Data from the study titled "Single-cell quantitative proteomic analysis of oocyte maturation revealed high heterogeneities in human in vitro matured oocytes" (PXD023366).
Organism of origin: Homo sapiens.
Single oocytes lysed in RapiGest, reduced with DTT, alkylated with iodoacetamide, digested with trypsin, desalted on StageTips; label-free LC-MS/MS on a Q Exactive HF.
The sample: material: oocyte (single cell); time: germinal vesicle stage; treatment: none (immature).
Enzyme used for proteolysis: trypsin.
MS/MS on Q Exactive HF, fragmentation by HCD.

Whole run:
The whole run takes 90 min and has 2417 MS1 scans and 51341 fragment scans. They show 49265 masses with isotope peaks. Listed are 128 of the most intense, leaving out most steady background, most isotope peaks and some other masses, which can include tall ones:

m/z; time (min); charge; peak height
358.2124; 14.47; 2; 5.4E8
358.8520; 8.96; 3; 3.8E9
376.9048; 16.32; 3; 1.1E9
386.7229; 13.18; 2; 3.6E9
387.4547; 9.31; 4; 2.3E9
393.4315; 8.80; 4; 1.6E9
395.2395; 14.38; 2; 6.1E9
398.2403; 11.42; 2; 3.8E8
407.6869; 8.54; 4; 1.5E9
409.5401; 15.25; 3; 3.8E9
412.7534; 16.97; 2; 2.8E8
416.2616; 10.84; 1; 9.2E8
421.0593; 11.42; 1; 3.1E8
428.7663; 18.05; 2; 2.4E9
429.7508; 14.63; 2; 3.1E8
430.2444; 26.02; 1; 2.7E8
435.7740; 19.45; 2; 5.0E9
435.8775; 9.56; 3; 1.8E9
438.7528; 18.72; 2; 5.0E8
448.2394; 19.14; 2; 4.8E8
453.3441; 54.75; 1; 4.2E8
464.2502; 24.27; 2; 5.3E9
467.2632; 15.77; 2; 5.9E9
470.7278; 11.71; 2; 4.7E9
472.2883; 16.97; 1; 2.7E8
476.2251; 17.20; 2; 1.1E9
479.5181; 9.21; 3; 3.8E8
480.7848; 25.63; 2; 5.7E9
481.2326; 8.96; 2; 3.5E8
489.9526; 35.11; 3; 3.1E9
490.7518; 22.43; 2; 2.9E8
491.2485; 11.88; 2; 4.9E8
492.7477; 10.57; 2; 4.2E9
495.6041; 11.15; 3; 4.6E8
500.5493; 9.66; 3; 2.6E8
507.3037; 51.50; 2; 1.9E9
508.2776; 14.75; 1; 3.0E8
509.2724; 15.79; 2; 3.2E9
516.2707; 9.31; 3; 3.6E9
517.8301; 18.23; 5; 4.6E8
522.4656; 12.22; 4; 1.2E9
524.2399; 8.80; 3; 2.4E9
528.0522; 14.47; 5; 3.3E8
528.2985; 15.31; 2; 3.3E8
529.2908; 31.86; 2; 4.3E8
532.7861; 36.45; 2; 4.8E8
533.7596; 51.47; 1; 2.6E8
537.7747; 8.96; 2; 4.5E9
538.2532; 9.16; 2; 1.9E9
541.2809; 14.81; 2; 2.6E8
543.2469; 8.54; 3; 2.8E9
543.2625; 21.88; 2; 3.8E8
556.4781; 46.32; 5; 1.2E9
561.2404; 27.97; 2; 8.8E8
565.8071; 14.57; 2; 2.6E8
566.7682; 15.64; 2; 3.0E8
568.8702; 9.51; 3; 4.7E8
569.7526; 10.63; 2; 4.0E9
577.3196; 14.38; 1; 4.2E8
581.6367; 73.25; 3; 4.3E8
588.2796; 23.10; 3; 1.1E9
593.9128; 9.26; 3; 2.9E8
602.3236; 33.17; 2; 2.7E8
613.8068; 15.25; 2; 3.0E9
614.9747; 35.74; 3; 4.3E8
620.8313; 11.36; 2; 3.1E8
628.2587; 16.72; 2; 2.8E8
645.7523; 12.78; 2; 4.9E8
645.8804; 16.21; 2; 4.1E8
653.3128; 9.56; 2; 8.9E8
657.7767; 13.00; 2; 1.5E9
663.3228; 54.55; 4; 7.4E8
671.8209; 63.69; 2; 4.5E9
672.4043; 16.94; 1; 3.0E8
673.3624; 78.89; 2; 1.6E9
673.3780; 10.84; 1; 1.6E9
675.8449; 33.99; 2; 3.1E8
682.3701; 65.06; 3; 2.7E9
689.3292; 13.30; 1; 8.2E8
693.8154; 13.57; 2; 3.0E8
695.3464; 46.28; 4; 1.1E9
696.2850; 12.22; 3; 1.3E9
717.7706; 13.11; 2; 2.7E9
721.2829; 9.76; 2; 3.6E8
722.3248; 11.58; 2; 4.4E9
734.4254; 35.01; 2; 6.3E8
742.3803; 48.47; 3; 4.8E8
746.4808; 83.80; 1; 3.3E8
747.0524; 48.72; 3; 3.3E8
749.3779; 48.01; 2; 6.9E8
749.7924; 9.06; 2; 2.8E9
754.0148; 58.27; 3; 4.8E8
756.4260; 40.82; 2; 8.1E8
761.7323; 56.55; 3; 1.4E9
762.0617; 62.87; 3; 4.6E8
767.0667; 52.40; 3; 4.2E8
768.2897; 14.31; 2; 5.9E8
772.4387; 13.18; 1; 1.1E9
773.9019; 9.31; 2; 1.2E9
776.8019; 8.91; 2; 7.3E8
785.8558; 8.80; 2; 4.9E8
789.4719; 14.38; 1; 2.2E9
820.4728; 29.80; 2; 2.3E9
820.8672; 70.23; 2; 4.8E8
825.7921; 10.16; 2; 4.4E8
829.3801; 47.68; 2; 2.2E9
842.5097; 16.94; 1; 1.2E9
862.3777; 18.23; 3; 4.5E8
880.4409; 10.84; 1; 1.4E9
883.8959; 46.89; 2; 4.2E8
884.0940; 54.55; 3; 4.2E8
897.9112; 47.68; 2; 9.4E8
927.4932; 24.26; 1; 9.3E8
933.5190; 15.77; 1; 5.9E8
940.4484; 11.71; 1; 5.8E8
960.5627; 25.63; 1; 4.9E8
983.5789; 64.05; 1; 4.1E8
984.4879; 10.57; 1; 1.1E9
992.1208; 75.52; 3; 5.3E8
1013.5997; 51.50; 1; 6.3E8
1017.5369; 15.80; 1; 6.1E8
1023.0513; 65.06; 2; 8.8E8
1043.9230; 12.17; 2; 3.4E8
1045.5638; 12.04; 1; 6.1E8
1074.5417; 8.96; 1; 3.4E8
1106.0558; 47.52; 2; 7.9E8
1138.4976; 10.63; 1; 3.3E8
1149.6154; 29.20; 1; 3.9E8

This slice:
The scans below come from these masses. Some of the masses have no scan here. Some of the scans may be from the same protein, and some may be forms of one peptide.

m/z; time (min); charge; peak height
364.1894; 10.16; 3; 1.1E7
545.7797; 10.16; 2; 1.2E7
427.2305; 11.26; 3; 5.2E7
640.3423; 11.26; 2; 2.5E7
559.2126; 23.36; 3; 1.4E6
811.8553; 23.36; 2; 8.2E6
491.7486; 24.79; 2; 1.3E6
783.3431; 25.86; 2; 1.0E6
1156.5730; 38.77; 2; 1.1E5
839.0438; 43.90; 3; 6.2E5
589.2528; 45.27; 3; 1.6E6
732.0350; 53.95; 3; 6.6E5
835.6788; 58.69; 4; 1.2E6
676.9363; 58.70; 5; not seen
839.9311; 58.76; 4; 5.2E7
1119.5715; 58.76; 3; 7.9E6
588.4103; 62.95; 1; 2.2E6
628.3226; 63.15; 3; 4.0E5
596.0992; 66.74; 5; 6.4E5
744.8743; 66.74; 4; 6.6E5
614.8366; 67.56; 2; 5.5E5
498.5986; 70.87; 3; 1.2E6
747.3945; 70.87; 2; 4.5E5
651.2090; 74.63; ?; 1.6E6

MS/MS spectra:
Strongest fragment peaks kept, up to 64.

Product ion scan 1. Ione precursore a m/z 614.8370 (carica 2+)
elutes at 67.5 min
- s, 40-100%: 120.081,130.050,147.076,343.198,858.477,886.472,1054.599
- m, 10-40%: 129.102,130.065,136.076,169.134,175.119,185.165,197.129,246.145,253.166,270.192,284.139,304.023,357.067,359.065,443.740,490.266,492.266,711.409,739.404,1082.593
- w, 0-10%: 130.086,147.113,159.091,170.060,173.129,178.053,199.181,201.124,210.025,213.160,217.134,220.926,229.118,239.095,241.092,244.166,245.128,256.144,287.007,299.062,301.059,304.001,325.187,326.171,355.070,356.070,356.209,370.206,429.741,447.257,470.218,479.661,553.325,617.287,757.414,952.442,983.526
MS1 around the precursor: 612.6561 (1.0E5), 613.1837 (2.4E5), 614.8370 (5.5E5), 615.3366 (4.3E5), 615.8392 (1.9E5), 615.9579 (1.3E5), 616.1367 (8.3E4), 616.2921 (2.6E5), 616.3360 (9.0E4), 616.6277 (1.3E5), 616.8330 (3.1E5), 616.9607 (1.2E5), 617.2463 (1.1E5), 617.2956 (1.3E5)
Fragment ions: 147.076 [y(1)]; 886.472 [b(6)]; 130.050 [y(1)-NH3]; 1054.599 [a(8)]; 858.477 [a(6)]; 120.081 [imm F]; 343.198 [y(3)]; 253.166 [b(2)-NH3]; 739.404 [b(5)]; 169.134 [int. PV-CO]; 1082.593 [b(8)]; 197.129 [int. PV]; 270.192 [b(2)]; 711.409 [a(5)]; 490.266 [y(4)]; 443.740 [b(6)²⁺]; 492.266 [b(7)²⁺]; 246.145 [y(2)]; 284.139 [int. PW]; 470.218 [int. PWW]; 159.091 [imm W]; 245.128 [int. FP]; 553.325 [b(4)]; 370.206 [b(5)²⁺]; 617.287 [int. PWWF]; 325.187 [y(3)-H2O]; 217.134 [int. FP-CO]; 229.118 [y(2)-NH3]; 256.144 [int. PW-CO]; 983.526 [b(7)]; 326.171 [y(3)-NH3]
Likeliest peptide: IRPWWFPVQ
Posterior probability: 0.99
Lower-ranked matches: -

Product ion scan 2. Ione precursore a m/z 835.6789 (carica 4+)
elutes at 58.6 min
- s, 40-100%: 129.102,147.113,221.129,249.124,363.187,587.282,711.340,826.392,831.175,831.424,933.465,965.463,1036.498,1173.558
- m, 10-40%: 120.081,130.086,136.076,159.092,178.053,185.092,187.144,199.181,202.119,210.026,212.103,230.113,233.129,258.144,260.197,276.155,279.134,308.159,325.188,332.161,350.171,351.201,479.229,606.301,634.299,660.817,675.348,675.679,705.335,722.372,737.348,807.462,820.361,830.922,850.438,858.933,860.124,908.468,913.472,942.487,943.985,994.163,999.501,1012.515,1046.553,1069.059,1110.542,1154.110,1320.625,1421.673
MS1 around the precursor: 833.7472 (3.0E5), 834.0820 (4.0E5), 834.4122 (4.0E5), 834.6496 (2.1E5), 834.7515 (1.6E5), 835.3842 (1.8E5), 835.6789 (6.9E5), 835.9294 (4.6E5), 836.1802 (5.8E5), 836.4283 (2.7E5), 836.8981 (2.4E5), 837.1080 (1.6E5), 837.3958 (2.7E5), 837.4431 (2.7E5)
Fragment ions: none
Likeliest peptide: not identified

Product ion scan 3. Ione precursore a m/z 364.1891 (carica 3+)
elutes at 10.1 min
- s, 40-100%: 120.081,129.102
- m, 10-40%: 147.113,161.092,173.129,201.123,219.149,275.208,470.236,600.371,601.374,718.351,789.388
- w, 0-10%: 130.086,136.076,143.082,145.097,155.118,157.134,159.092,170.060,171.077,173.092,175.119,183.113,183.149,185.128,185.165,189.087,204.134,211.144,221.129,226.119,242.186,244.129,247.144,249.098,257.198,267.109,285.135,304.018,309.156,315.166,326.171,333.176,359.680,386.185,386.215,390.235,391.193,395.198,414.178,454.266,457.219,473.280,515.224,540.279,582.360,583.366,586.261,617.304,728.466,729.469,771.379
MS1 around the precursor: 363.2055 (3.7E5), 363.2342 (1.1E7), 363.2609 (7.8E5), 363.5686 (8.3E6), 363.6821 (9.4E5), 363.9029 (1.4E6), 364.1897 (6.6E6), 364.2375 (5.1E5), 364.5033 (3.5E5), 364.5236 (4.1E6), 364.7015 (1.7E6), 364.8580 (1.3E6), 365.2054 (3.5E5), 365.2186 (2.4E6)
Fragment ions: 120.081 [imm F]; 129.102 [y(1)-H2O]; 161.092 [a(2)]; 789.388 [y(7)]; 470.236 [y(4)]; 718.351 [y(6)]; 147.113 [y(1)]; 617.304 [y(5)]; 189.087 [b(2)]; 315.166 [y(3)-H2O]; 333.176 [y(3)]; 395.198 [y(7)²⁺]; 130.086 [y(1)-NH3]; 359.680 [y(6)²⁺]; 204.134 [y(2)]; 771.379 [y(7)-H2O]; 386.185 [int. TFH]; 414.178 [int. FHE]; 515.224 [int. TFHE]; 457.219 [int. ATFH]; 309.156 [y(5)²⁺]; 171.077 [b(2)-H2O]
Likeliest peptide: TSLATFHEGK
Posterior probability: 0.99
Lower-ranked matches: -

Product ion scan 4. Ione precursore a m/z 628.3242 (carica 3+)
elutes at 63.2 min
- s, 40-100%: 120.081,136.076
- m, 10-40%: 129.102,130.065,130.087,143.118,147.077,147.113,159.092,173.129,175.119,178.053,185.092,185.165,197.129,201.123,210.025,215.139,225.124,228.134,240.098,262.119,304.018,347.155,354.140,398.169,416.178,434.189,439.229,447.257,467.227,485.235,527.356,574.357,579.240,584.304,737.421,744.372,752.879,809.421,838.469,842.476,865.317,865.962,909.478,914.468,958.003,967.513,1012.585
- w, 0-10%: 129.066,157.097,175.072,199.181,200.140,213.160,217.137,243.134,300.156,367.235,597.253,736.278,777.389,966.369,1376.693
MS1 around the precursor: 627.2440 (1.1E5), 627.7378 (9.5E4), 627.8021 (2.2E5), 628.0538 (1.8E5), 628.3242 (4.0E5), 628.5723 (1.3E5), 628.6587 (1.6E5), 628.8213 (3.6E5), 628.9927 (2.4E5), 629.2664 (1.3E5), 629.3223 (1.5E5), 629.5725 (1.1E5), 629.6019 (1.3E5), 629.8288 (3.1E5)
Fragment ions: 136.076 [imm Y]; 120.081 [imm F]; 416.178 [int. NAET]; 147.113 [y(1)]; 129.102 [y(1)-H2O]; 838.469 [y(7)]; 354.140 [b(3)-H2O]; 130.087 [y(1)-NH3]; 240.098 [b(2)-H2O]; 574.357 [y(5)]; 737.421 [y(6)]; 485.235 [b(4)]; 584.304 [b(5)]; 467.227 [b(4)-H2O]; 967.513 [y(8)]
Likeliest peptide: EQNIVFNAETYSNLIK
Posterior probability: 0.90
Lower-ranked matches: -

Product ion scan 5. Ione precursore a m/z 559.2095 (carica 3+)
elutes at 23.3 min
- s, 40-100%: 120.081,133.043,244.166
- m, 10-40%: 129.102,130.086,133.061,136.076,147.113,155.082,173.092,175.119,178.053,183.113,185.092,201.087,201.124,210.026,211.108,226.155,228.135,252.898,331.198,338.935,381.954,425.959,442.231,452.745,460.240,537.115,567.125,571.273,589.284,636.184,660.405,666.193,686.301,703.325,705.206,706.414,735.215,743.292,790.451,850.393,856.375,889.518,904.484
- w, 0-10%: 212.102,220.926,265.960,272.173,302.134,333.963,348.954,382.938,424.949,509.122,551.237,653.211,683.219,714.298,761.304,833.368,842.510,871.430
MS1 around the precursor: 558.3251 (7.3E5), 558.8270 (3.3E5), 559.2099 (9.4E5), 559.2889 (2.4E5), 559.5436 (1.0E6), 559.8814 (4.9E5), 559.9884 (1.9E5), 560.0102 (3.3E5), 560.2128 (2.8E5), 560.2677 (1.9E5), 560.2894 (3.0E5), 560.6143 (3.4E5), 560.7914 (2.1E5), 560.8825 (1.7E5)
Fragment ions: 120.081 [imm F]; 244.166 [y(2)]; 133.043 [imm C(cam)]; 129.102 [y(1)-H2O]; 147.113 [y(1)]; 703.325 [y(6)]; 331.198 [y(3)]; 589.284 [y(5)]; 666.193 [b(6)]; 130.086 [y(1)-NH3]; 850.393 [y(7)]; 460.240 [y(4)]; 686.301 [y(6)-NH3]; 226.155 [y(2)-H2O]; 567.125 [b(5)]; 571.273 [y(5)-H2O]; 442.231 [y(4)-H2O]; 833.368 [y(7)-NH3]
Likeliest peptide: AESPEVC(cam)FNEESPK + an iron(III) ion in place of three protons (+52.911 Da) (site open)
Posterior probability: 0.90
Lower-ranked matches: -

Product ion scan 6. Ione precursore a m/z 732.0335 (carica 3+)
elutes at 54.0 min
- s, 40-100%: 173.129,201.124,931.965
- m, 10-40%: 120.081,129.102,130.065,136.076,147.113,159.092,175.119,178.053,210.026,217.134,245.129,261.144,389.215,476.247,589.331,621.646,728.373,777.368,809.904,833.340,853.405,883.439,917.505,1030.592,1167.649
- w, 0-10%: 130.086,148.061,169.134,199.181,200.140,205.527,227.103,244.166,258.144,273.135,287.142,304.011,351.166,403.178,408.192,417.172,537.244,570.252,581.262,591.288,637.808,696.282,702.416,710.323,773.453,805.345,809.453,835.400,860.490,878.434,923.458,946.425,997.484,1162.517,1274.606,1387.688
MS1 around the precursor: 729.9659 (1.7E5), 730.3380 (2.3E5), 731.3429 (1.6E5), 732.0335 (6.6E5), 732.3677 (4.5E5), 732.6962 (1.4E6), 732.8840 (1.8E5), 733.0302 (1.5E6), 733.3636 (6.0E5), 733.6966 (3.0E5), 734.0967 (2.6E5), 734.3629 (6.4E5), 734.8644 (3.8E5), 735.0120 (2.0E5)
Fragment ions: 173.129 [a(2)]; 201.124 [b(2)]; 931.965 [y(16)²⁺]; 917.505 [y(9)]; 809.904 [y(14)²⁺]; 621.646 [y(16)³⁺]; 476.247 [y(4)]; 217.134 [int. PF-CO]; 883.439 [y(15)²⁺]; 120.081 [imm F]; 245.129 [int. PF]; 129.102 [y(1)-H2O]; 1030.592 [y(10)]; 136.076 [imm Y]; 147.113 [y(1)]; 833.340 [int. PFYC(cam)QH]; 589.331 [y(5)]; 1167.649 [y(11)]; 728.373 [y(13)²⁺]; 389.215 [y(3)]; 258.144 [y(2)-NH3]; 408.192 [int. PFY]; 702.416 [y(6)]; 997.484 [y(17)²⁺]; 923.458 [y(16)-NH3²⁺]; 130.086 [y(1)-NH3]; 773.453 [y(7)]; 696.282 [int. PFYC(cam)Q]; 860.490 [y(8)]
Likeliest peptide: SLMPFYC(cam)QHLGSALLSNQK
Posterior probability: 0.99
Lower-ranked matches: -

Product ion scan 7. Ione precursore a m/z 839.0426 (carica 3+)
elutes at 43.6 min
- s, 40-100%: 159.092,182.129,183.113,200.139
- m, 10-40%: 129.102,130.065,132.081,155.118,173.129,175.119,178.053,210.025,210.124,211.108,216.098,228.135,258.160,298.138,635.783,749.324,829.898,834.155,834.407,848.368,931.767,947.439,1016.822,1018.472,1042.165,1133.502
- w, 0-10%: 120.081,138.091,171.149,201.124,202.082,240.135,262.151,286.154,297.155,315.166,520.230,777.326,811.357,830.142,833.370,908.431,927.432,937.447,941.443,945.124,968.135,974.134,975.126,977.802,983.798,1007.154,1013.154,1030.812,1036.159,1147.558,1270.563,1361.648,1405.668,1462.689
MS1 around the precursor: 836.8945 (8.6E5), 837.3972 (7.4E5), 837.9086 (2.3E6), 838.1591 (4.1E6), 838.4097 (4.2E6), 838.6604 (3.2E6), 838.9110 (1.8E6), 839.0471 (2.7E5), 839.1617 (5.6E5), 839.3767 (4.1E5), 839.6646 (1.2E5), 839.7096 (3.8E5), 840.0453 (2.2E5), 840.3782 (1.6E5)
Fragment ions: 848.368 [y(7)]; 947.439 [y(8)]; 1018.472 [y(9)]; 1133.502 [y(10)]; 749.324 [b(13)²⁺]; 175.119 [y(1)]; 635.783 [y(11)²⁺]; 520.230 [y(4)]; 777.326 [y(6)]; 120.081 [imm F]; 1270.563 [y(11)]; 833.370 [precursor-NH3³⁺]; 927.432 [y(17)²⁺]
Likeliest peptide: C(cam)FEKN(-nh3)EAIQAAHDAVAQEGQC(cam)R
Posterior probability: 0.30
Lower-ranked matches: -

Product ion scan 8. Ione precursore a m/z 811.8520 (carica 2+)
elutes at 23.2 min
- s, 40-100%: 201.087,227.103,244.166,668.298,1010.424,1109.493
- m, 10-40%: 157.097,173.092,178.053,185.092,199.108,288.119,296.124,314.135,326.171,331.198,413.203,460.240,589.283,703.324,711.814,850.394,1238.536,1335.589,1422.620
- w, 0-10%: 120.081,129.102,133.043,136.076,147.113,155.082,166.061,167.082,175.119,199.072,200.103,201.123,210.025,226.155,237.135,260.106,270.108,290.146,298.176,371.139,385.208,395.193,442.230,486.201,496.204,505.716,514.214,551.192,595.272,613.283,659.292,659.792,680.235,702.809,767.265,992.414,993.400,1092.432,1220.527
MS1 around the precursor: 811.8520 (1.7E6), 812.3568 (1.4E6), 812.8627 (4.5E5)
Against scan 5, the neutral mass is about 52.92 Da lighter. Shared peaks include scan 5's y(1), y(2), y(3), y(4), y(5), y(6) and y(7). Shifted by that mass: that scan's b(5) to 514.214, b(6) to 613.283.
Fragment ions: 1010.424 [y(8)]; 668.298 [y(11)²⁺]; 1109.493 [y(9)]; 227.103 [int. PE]; 201.087 [b(2)]; 244.166 [y(2)]; 850.394 [y(7)]; 314.135 [int. ESP]; 1335.589 [y(11)]; 331.198 [y(3)]; 173.092 [a(2)]; 326.171 [int. PEV]; 703.324 [y(6)]; 1238.536 [y(10)]; 199.108 [int. PE-CO]; 185.092 [int. SP]; 296.124 [int. ESP-H2O]; 711.814 [y(12)²⁺]; 288.119 [b(3)]; 157.097 [int. SP-CO]; 460.240 [y(4)]; 413.203 [int. SPEV]; 1422.620 [y(12)]; 589.283 [y(5)]; 702.809 [y(12)-H2O²⁺]; 659.792 [y(11)-H2O²⁺+i]; 659.292 [y(11)-H2O²⁺]; 129.102 [y(1)-H2O]; 147.113 [y(1)]; 993.400 [y(8)-NH3]; 226.155 [y(2)-H2O]; 486.201 [int. PEVC(cam)]; 270.108 [b(3)-H2O]; 514.214 [b(5)]; 167.082 [int. SP-H2O]; 613.283 [b(6)]; 1220.527 [y(10)-H2O]; 992.414 [y(8)-H2O]; 442.230 [y(4)-H2O]; 496.204 [b(5)-H2O]; 120.081 [imm F]; 133.043 [imm C(cam)]; 505.716 [y(8)²⁺]; 260.106 [int. VC(cam)]; 595.272 [b(6)-H2O]; 551.192 [int. C(cam)FNE]
Likeliest peptide: AESPEVC(cam)FNEESPK
Posterior probability: 0.99
Lower-ranked matches: -

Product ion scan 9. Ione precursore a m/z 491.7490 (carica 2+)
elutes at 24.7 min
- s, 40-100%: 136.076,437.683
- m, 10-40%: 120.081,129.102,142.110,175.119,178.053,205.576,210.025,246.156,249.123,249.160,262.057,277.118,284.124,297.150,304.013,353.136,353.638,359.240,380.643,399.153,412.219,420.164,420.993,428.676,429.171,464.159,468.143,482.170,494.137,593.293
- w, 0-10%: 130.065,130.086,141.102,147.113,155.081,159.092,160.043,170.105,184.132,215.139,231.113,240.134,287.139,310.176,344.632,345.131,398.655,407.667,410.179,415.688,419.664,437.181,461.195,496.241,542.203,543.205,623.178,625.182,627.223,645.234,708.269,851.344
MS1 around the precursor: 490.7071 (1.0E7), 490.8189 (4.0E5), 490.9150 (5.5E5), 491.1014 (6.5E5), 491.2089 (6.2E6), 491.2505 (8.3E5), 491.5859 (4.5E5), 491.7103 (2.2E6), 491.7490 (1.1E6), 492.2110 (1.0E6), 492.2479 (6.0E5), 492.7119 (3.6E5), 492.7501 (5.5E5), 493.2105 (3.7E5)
Fragment ions: 136.076 [imm Y]; 593.293 [y(5)]; 249.123 [a(2)]; 297.150 [y(5)²⁺]; 284.124 [int. PGE]; 277.118 [b(2)]; 412.219 [int. PGEK]; 120.081 [imm F]; 310.176 [y(2)]; 496.241 [y(4)]
Likeliest peptide: EFIPGEKY
Posterior probability: 0.98
Lower-ranked matches: -

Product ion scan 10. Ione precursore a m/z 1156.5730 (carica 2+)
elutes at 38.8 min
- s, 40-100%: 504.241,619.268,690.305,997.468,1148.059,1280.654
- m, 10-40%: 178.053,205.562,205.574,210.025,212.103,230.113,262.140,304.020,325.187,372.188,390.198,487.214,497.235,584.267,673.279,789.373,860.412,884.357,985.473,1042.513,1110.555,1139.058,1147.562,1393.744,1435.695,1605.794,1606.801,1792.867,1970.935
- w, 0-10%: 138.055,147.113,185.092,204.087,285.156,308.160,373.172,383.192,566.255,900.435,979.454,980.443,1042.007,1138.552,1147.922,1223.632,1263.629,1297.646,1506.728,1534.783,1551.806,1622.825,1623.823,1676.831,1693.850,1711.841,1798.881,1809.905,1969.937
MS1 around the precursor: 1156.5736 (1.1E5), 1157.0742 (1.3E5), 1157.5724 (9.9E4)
Fragment ions: 1148.059 [precursor-NH3²⁺]; 504.241 [y(4)]; 690.305 [y(6)]; 997.468 [y(9)]; 619.268 [y(5)]; 1280.654 [y(12)]; 1147.562 [precursor-H2O²⁺]; 860.412 [y(8)]; 789.373 [y(7)]; 1110.555 [y(10)]; 390.198 [y(3)]; 985.473 [y(19)²⁺]; 1393.744 [y(13)]; 584.267 [b(6)-NH3]; 230.113 [b(2)]; 1042.513 [y(20)²⁺+i]; 262.140 [y(2)]; 1606.801 [b(16)-NH3+i]; 212.103 [b(2)-H2O]; 1605.794 [b(16)-NH3]; 497.235 [b(5)-NH3]; 1435.695 [b(14)-NH3]; 372.188 [y(3)-H2O]; 325.187 [b(3)-H2O]; 673.279 [y(6)-NH3]; 1970.935 [y(19)+i]; 487.214 [y(4)-NH3]; 1551.806 [y(15)]; 1676.831 [b(17)-NH3]; 1263.629 [y(12)-NH3]; 1506.728 [b(15)-NH3]; 1042.007 [y(20)²⁺]; 1711.841 [y(16)]; 1969.937 [y(19)]; 1223.632 [y(11)]; 1623.823 [b(16)+i]; 1798.881 [y(17)]; 980.443 [y(9)-NH3]; 979.454 [y(9)-H2O]; 285.156 [int. IGN]; 1534.783 [y(15)-NH3]; 373.172 [y(3)-NH3]; 1622.825 [b(16)]; 383.192 [b(4)-NH3]; 1297.646 [b(13)-H2O]; 147.113 [y(1)]
Likeliest peptide: QTIGNSC(cam)GTIGLIHAVAN(deam)NQDK
Posterior probability: 0.85
Lower-ranked matches: QTIGNSC(cam)GTIGLIHAVANN(deam)QDK - 0.10
These differ only in where the modification sits.

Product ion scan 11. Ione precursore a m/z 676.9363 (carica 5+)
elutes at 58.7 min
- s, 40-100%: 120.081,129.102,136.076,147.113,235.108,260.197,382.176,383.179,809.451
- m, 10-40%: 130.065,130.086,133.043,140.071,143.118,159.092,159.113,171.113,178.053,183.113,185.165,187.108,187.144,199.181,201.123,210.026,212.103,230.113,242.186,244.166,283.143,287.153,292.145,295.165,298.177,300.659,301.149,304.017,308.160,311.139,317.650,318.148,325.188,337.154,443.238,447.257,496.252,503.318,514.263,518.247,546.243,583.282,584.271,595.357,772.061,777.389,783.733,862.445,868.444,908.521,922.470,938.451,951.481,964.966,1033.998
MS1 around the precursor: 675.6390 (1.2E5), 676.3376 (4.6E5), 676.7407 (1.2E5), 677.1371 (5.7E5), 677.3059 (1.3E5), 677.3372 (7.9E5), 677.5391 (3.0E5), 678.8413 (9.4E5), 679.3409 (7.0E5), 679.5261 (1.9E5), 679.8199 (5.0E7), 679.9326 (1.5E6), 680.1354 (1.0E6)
Fragment ions: 129.102 [y(1)-H2O]; 120.081 [imm F]; 147.113 [y(1)]; 260.197 [y(2)]; 130.086 [y(1)-NH3]; 133.043 [imm C(cam)]; 951.481 [y(9)]; 496.252 [b(5)-H2O]; 583.282 [b(6)-H2O]; 514.263 [b(5)]; 783.733 [y(22)³⁺]; 212.103 [b(2)-H2O]; 325.188 [b(3)-H2O]; 503.318 [y(5)]; 230.113 [b(2)]; 584.271 [b(6)-NH3]; 964.966 [y(18)²⁺]; 242.186 [y(2)-H2O]
Likeliest peptide: QTIGNSC(cam)GTIGLIHAVANNQDKLGFEDGSVLK with an aluminium ion in place of three protons (+23.958 Da); the site is not settled
Posterior probability: 0.40
Lower-ranked matches: -

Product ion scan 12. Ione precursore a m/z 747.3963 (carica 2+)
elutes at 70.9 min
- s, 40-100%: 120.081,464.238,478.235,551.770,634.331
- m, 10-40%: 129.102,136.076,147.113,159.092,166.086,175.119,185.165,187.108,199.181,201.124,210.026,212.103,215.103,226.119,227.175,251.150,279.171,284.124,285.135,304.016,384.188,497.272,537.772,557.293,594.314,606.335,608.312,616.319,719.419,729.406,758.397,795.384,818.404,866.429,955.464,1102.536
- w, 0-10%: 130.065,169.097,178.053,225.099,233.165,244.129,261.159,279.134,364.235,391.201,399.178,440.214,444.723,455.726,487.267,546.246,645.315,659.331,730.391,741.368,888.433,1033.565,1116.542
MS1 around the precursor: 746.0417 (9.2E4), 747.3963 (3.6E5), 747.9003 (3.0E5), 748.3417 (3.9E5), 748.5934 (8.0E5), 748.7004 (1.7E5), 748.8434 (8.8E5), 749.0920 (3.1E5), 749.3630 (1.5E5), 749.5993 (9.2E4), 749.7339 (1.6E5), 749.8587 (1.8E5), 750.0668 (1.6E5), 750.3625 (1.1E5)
Fragment ions: 478.235 [b(8)²⁺]; 551.770 [b(9)²⁺]; 120.081 [imm F]; 279.171 [y(2)]; 955.464 [b(8)]; 818.404 [b(7)]; 608.312 [b(10)²⁺]; 215.103 [b(2)]; 166.086 [y(1)]; 557.293 [b(5)]; 1102.536 [b(9)]; 187.108 [a(2)]; 261.159 [y(2)-H2O]; 546.246 [int. NFHF]; 399.178 [int. NFH]; 440.214 [b(4)-H2O]
Likeliest peptide: VDDKVNFHFILF
Posterior probability: 0.99
Lower-ranked matches: -

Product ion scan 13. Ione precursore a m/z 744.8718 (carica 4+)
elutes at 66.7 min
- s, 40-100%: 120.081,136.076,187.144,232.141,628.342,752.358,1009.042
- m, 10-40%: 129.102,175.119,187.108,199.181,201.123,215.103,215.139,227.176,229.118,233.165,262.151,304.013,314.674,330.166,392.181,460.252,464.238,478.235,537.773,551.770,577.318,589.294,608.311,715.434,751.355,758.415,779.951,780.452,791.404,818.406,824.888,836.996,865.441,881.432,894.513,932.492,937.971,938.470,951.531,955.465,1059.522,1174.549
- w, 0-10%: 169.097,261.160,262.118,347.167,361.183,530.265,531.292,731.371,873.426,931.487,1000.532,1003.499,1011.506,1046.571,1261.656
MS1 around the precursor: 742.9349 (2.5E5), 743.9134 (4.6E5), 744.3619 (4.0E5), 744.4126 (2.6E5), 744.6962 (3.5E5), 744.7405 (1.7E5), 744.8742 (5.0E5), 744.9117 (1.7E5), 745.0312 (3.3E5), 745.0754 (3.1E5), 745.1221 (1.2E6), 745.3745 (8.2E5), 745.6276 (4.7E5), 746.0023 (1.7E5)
Against scan 12, this peptide measures about 1482.68 Da heavier. The peaks in common include that scan's b(2), b(7), b(8), b(8)²⁺, b(9)²⁺ and b(10)²⁺.
Fragment ions: 232.141 [y(2)]; 752.358 [y(6)]; 136.076 [imm Y]; 120.081 [imm F]; 865.441 [y(7)]; 478.235 [b(8)²⁺]; 818.406 [b(7)]; 1174.549 [y(10)]; 824.888 [y(14)²⁺]; 881.432 [y(15)²⁺]; 551.770 [b(9)²⁺]; 199.181 [int. IL-CO]; 938.470 [y(16)²⁺+i]; 175.119 [y(1)]; 227.176 [int. IL]; 1059.522 [y(9)]; 608.311 [b(10)²⁺]; 589.294 [y(5)]; 215.103 [b(2)]; 751.355 [y(13)²⁺]; 937.971 [y(16)²⁺]; 955.465 [b(8)]; 233.165 [int. FI-CO]; 187.108 [a(2)]; 460.252 [y(4)]; 530.265 [y(9)²⁺]; 1011.506 [y(17)²⁺]; 261.160 [int. FI]; 262.118 [int. NF]; 347.167 [y(3)]
Likeliest peptide: VDDKVNFHFILFNNVDGHLYELDGR
Posterior probability: 0.99
Lower-ranked matches: -
Probably co-isolated: DLYANTVLSGGTTM(ox)YPGIADR/3 at m/z 744.36, with 229.118 [b(2)]; 361.183 [y(3)]; 392.181 [b(3)]; 531.292 [y(5)]; 628.342 [y(6)]; 791.404 [y(7)]

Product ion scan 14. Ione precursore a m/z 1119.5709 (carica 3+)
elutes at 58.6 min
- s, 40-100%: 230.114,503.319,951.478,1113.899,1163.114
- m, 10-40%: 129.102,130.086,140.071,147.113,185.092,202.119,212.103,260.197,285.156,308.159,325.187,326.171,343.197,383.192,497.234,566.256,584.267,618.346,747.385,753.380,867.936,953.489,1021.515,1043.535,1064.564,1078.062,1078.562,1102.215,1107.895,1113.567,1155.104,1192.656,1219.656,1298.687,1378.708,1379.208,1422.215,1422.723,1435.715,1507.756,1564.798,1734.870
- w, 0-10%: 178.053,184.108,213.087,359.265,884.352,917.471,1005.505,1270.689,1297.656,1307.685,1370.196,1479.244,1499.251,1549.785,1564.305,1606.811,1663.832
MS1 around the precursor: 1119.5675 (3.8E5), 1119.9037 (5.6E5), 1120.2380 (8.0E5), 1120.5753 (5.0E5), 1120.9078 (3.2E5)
Compared with scan 10, the neutral mass is about 1044.56 Da heavier. The peaks in common include that scan's b(2) and y(1). Moved by the same mass, divided by the ion's charge: that scan's y(5) to 1663.832 (y(15) here), y(6) to 1734.870 (y(16) here), y(19)²⁺ to 1507.756 (y(29)²⁺ here), y(20)²⁺ to 1564.305 (y(30)²⁺ here).
Fragment ions: 1113.899 [precursor-NH3³⁺]; 503.319 [y(5)]; 230.114 [b(2)]; 951.478 [y(9)]; 1163.114 [y(22)²⁺]; 212.103 [b(2)-H2O]; 1021.515 [y(19)²⁺]; 1379.208 [y(26)²⁺+i]; 1422.723 [y(27)²⁺+i]; 1113.567 [precursor-H2O³⁺]; 1298.687 [y(25)²⁺]; 325.187 [b(3)-H2O]; 584.267 [b(6)-NH3]; 260.197 [y(2)]; 1564.798 [y(30)²⁺+i]; 1507.756 [y(29)²⁺]; 1064.564 [y(10)]; 1219.656 [y(23)²⁺]; 1192.656 [y(11)]; 129.102 [y(1)-H2O]; 1078.562 [y(20)²⁺+i]; 147.113 [y(1)]; 618.346 [y(6)]; 1378.708 [y(26)²⁺]; 867.936 [y(16)²⁺]; 497.234 [b(5)-NH3]; 1734.870 [y(16)]; 1422.215 [y(27)²⁺]; 202.119 [a(2)]; 747.385 [y(7)]; 285.156 [int. IGN]; 343.197 [b(3)]; 1078.062 [y(20)²⁺]; 383.192 [b(4)-NH3]; 130.086 [y(1)-NH3]; 753.380 [b(15)-H2O²⁺]; 326.171 [b(3)-NH3]; 917.471 [y(17)²⁺]; 1005.505 [y(29)³⁺]; 1499.251 [y(29)-NH3²⁺]; 1479.244 [y(28)²⁺]; 1564.305 [y(30)²⁺]; 1307.685 [y(12)]; 213.087 [b(2)-NH3]; 1663.832 [y(15)]; 1297.656 [b(13)-H2O]; 359.265 [y(3)]; 1549.785 [y(14)]
Likeliest peptide: QTIGNSC(cam)GTIGLIHAVANNQDKLGFEDGSVLK
Posterior probability: 0.99
Lower-ranked matches: -

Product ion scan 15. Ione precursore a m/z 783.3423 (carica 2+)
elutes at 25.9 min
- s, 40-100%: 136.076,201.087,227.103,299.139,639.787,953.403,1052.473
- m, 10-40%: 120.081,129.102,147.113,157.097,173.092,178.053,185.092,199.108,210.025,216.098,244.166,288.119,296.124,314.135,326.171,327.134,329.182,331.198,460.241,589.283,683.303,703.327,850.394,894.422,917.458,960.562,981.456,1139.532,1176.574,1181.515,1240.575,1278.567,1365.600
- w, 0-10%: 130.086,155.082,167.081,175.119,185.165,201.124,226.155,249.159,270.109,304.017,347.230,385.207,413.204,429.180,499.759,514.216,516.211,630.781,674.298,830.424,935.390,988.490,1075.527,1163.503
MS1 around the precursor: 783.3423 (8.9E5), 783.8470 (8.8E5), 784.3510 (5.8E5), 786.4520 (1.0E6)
Against scan 8, this peptide measures about 57.02 Da lighter. The peaks in common include that scan's b(5), y(1), y(2), y(3), y(4), y(5), y(6) and y(7). Moved by the same mass, divided by the ion's charge: scan 8's y(8) to 953.403, y(9) to 1052.473, y(10) to 1181.515, y(11) to 1278.567, y(11)²⁺ to 639.787.
Fragment ions: 953.403 [y(8)]; 1052.473 [y(9)]; 227.103 [int. PE]; 639.787 [y(11)²⁺]; 201.087 [b(2)]; 1278.567 [y(11)]; 244.166 [y(2)]; 173.092 [a(2)]; 1181.515 [y(10)]; 314.135 [int. ESP]; 199.108 [int. PE-CO]; 850.394 [y(7)]; 331.198 [y(3)]; 296.124 [int. ESP-H2O]; 185.092 [int. SP]; 326.171 [int. PEV]; 129.102 [y(1)-H2O]; 147.113 [y(1)]; 120.081 [imm F]; 703.327 [y(6)]; 157.097 [int. SP-CO]; 1365.600 [y(12)]; 288.119 [b(3)]; 460.241 [y(4)]; 683.303 [y(12)²⁺]; 589.283 [y(5)]; 674.298 [y(12)-H2O²⁺]; 429.180 [int. PEVC]; 413.204 [int. SPEV]; 130.086 [y(1)-NH3]; 226.155 [y(2)-H2O]; 630.781 [y(11)-H2O²⁺]; 270.109 [b(3)-H2O]; 514.216 [b(5)]; 1163.503 [y(10)-H2O]; 167.081 [int. SP-H2O]; 935.390 [y(8)-H2O]
Likeliest peptide: AESPEVCFNEESPK
Posterior probability: 0.99
Lower-ranked matches: -

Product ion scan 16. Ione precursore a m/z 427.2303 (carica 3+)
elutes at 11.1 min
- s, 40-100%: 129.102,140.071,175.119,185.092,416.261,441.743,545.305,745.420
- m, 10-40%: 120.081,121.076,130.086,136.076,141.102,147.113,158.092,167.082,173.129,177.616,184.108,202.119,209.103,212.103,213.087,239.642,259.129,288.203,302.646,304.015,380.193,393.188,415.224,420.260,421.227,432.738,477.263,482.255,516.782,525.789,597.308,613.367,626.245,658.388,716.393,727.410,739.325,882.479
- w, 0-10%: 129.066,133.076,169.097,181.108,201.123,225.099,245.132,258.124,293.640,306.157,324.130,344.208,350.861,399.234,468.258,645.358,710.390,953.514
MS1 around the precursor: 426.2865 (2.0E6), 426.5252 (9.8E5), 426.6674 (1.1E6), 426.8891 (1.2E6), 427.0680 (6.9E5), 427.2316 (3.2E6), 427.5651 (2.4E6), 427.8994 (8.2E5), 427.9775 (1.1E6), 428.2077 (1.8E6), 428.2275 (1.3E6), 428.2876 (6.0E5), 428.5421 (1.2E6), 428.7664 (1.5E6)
Fragment ions: 745.420 [y(6)]; 545.305 [y(4)]; 416.261 [y(3)]; 175.119 [y(1)]; 441.743 [y(7)²⁺]; 658.388 [y(5)]; 432.738 [y(7)-H2O²⁺]; 380.193 [b(4)-H2O]; 209.103 [int. AH]; 212.103 [b(2)-H2O]; 259.129 [b(5)-H2O²⁺]; 288.203 [y(2)]; 525.789 [y(9)²⁺]; 882.479 [y(7)]; 173.129 [int. SL-CO]; 213.087 [b(2)-NH3]; 302.646 [b(6)-H2O²⁺]; 727.410 [y(6)-H2O]; 516.782 [y(9)-H2O²⁺]; 141.102 [int. PA-CO]; 477.263 [y(8)²⁺]; 393.188 [int. PAHS]; 202.119 [a(2)]; 158.092 [y(1)-NH3]; 421.227 [precursor-H2O³⁺]; 306.157 [int. PAH]; 225.099 [int. HS]; 399.234 [y(3)-NH3]; 181.108 [int. AH-CO]; 468.258 [y(8)-H2O²⁺]; 350.861 [y(9)³⁺]; 169.097 [int. PA]; 953.514 [y(8)]; 201.123 [int. SL]
Likeliest peptide: QTPAHSLEQLR
Posterior probability: 0.99
Lower-ranked matches: -

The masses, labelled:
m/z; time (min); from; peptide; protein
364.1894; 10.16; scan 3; TSLATFHEGK; WDFY1
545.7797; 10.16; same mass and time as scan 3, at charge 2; TSLATFHEGK; WDFY1
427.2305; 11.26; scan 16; QTPAHSLEQLR; OOEP
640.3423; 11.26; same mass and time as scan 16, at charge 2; QTPAHSLEQLR; OOEP
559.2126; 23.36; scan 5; AESPEVC(cam)FNEESPK, carrying an iron(III) ion in place of three protons (+52.911 Da) at an undetermined site; AFM
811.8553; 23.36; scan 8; AESPEVC(cam)FNEESPK; AFM
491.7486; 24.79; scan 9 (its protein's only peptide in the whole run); EFIPGEKY; PAIP2B (rests on one peptide)
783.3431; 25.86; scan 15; AESPEVCFNEESPK; AFM
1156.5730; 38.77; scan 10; QTIGNSC(cam)GTIGLIHAVAN(deam)NQDK (site uncertain); UCHL1
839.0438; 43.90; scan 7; C(cam)FEKN(-nh3)EAIQAAHDAVAQEGQC(cam)R (only a guess); UCHL1, if the peptide is right
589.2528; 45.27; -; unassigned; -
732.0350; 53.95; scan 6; SLMPFYC(cam)QHLGSALLSNQK; NLRP7
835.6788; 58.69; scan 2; unassigned; -
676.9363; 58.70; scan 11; QTIGNSC(cam)GTIGLIHAVANNQDKLGFEDGSVLK and an aluminium ion in place of three protons (+23.958 Da), position not fixed by the fragments (only a guess); UCHL1, if the peptide is right
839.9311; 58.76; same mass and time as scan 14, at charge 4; QTIGNSC(cam)GTIGLIHAVANNQDKLGFEDGSVLK; UCHL1
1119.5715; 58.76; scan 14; QTIGNSC(cam)GTIGLIHAVANNQDKLGFEDGSVLK; UCHL1
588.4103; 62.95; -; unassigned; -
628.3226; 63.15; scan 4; EQNIVFNAETYSNLIK; LRPPRC
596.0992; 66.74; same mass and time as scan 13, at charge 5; VDDKVNFHFILFNNVDGHLYELDGR; UCHL1
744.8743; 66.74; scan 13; VDDKVNFHFILFNNVDGHLYELDGR; UCHL1
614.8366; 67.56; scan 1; IRPWWFPVQ; OOEP
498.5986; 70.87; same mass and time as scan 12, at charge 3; VDDKVNFHFILF; UCHL1
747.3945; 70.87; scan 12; VDDKVNFHFILF; UCHL1
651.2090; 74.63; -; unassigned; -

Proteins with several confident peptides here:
- Scans 1 and 16: 2 peptides of Oocyte-expressed protein homolog (OOEP, A6NGQ2). These scans cover residues 15-25 and 36-44 of its 149 residues.
- Scans 10, 12, 13 and 14: 4 peptides of Ubiquitin carboxyl-terminal hydrolase isozyme L1 (UCHL1, P09936). These scans cover residues 84-115 and 154-178 of its 223 residues. Scans 7 and 11 may belong here too.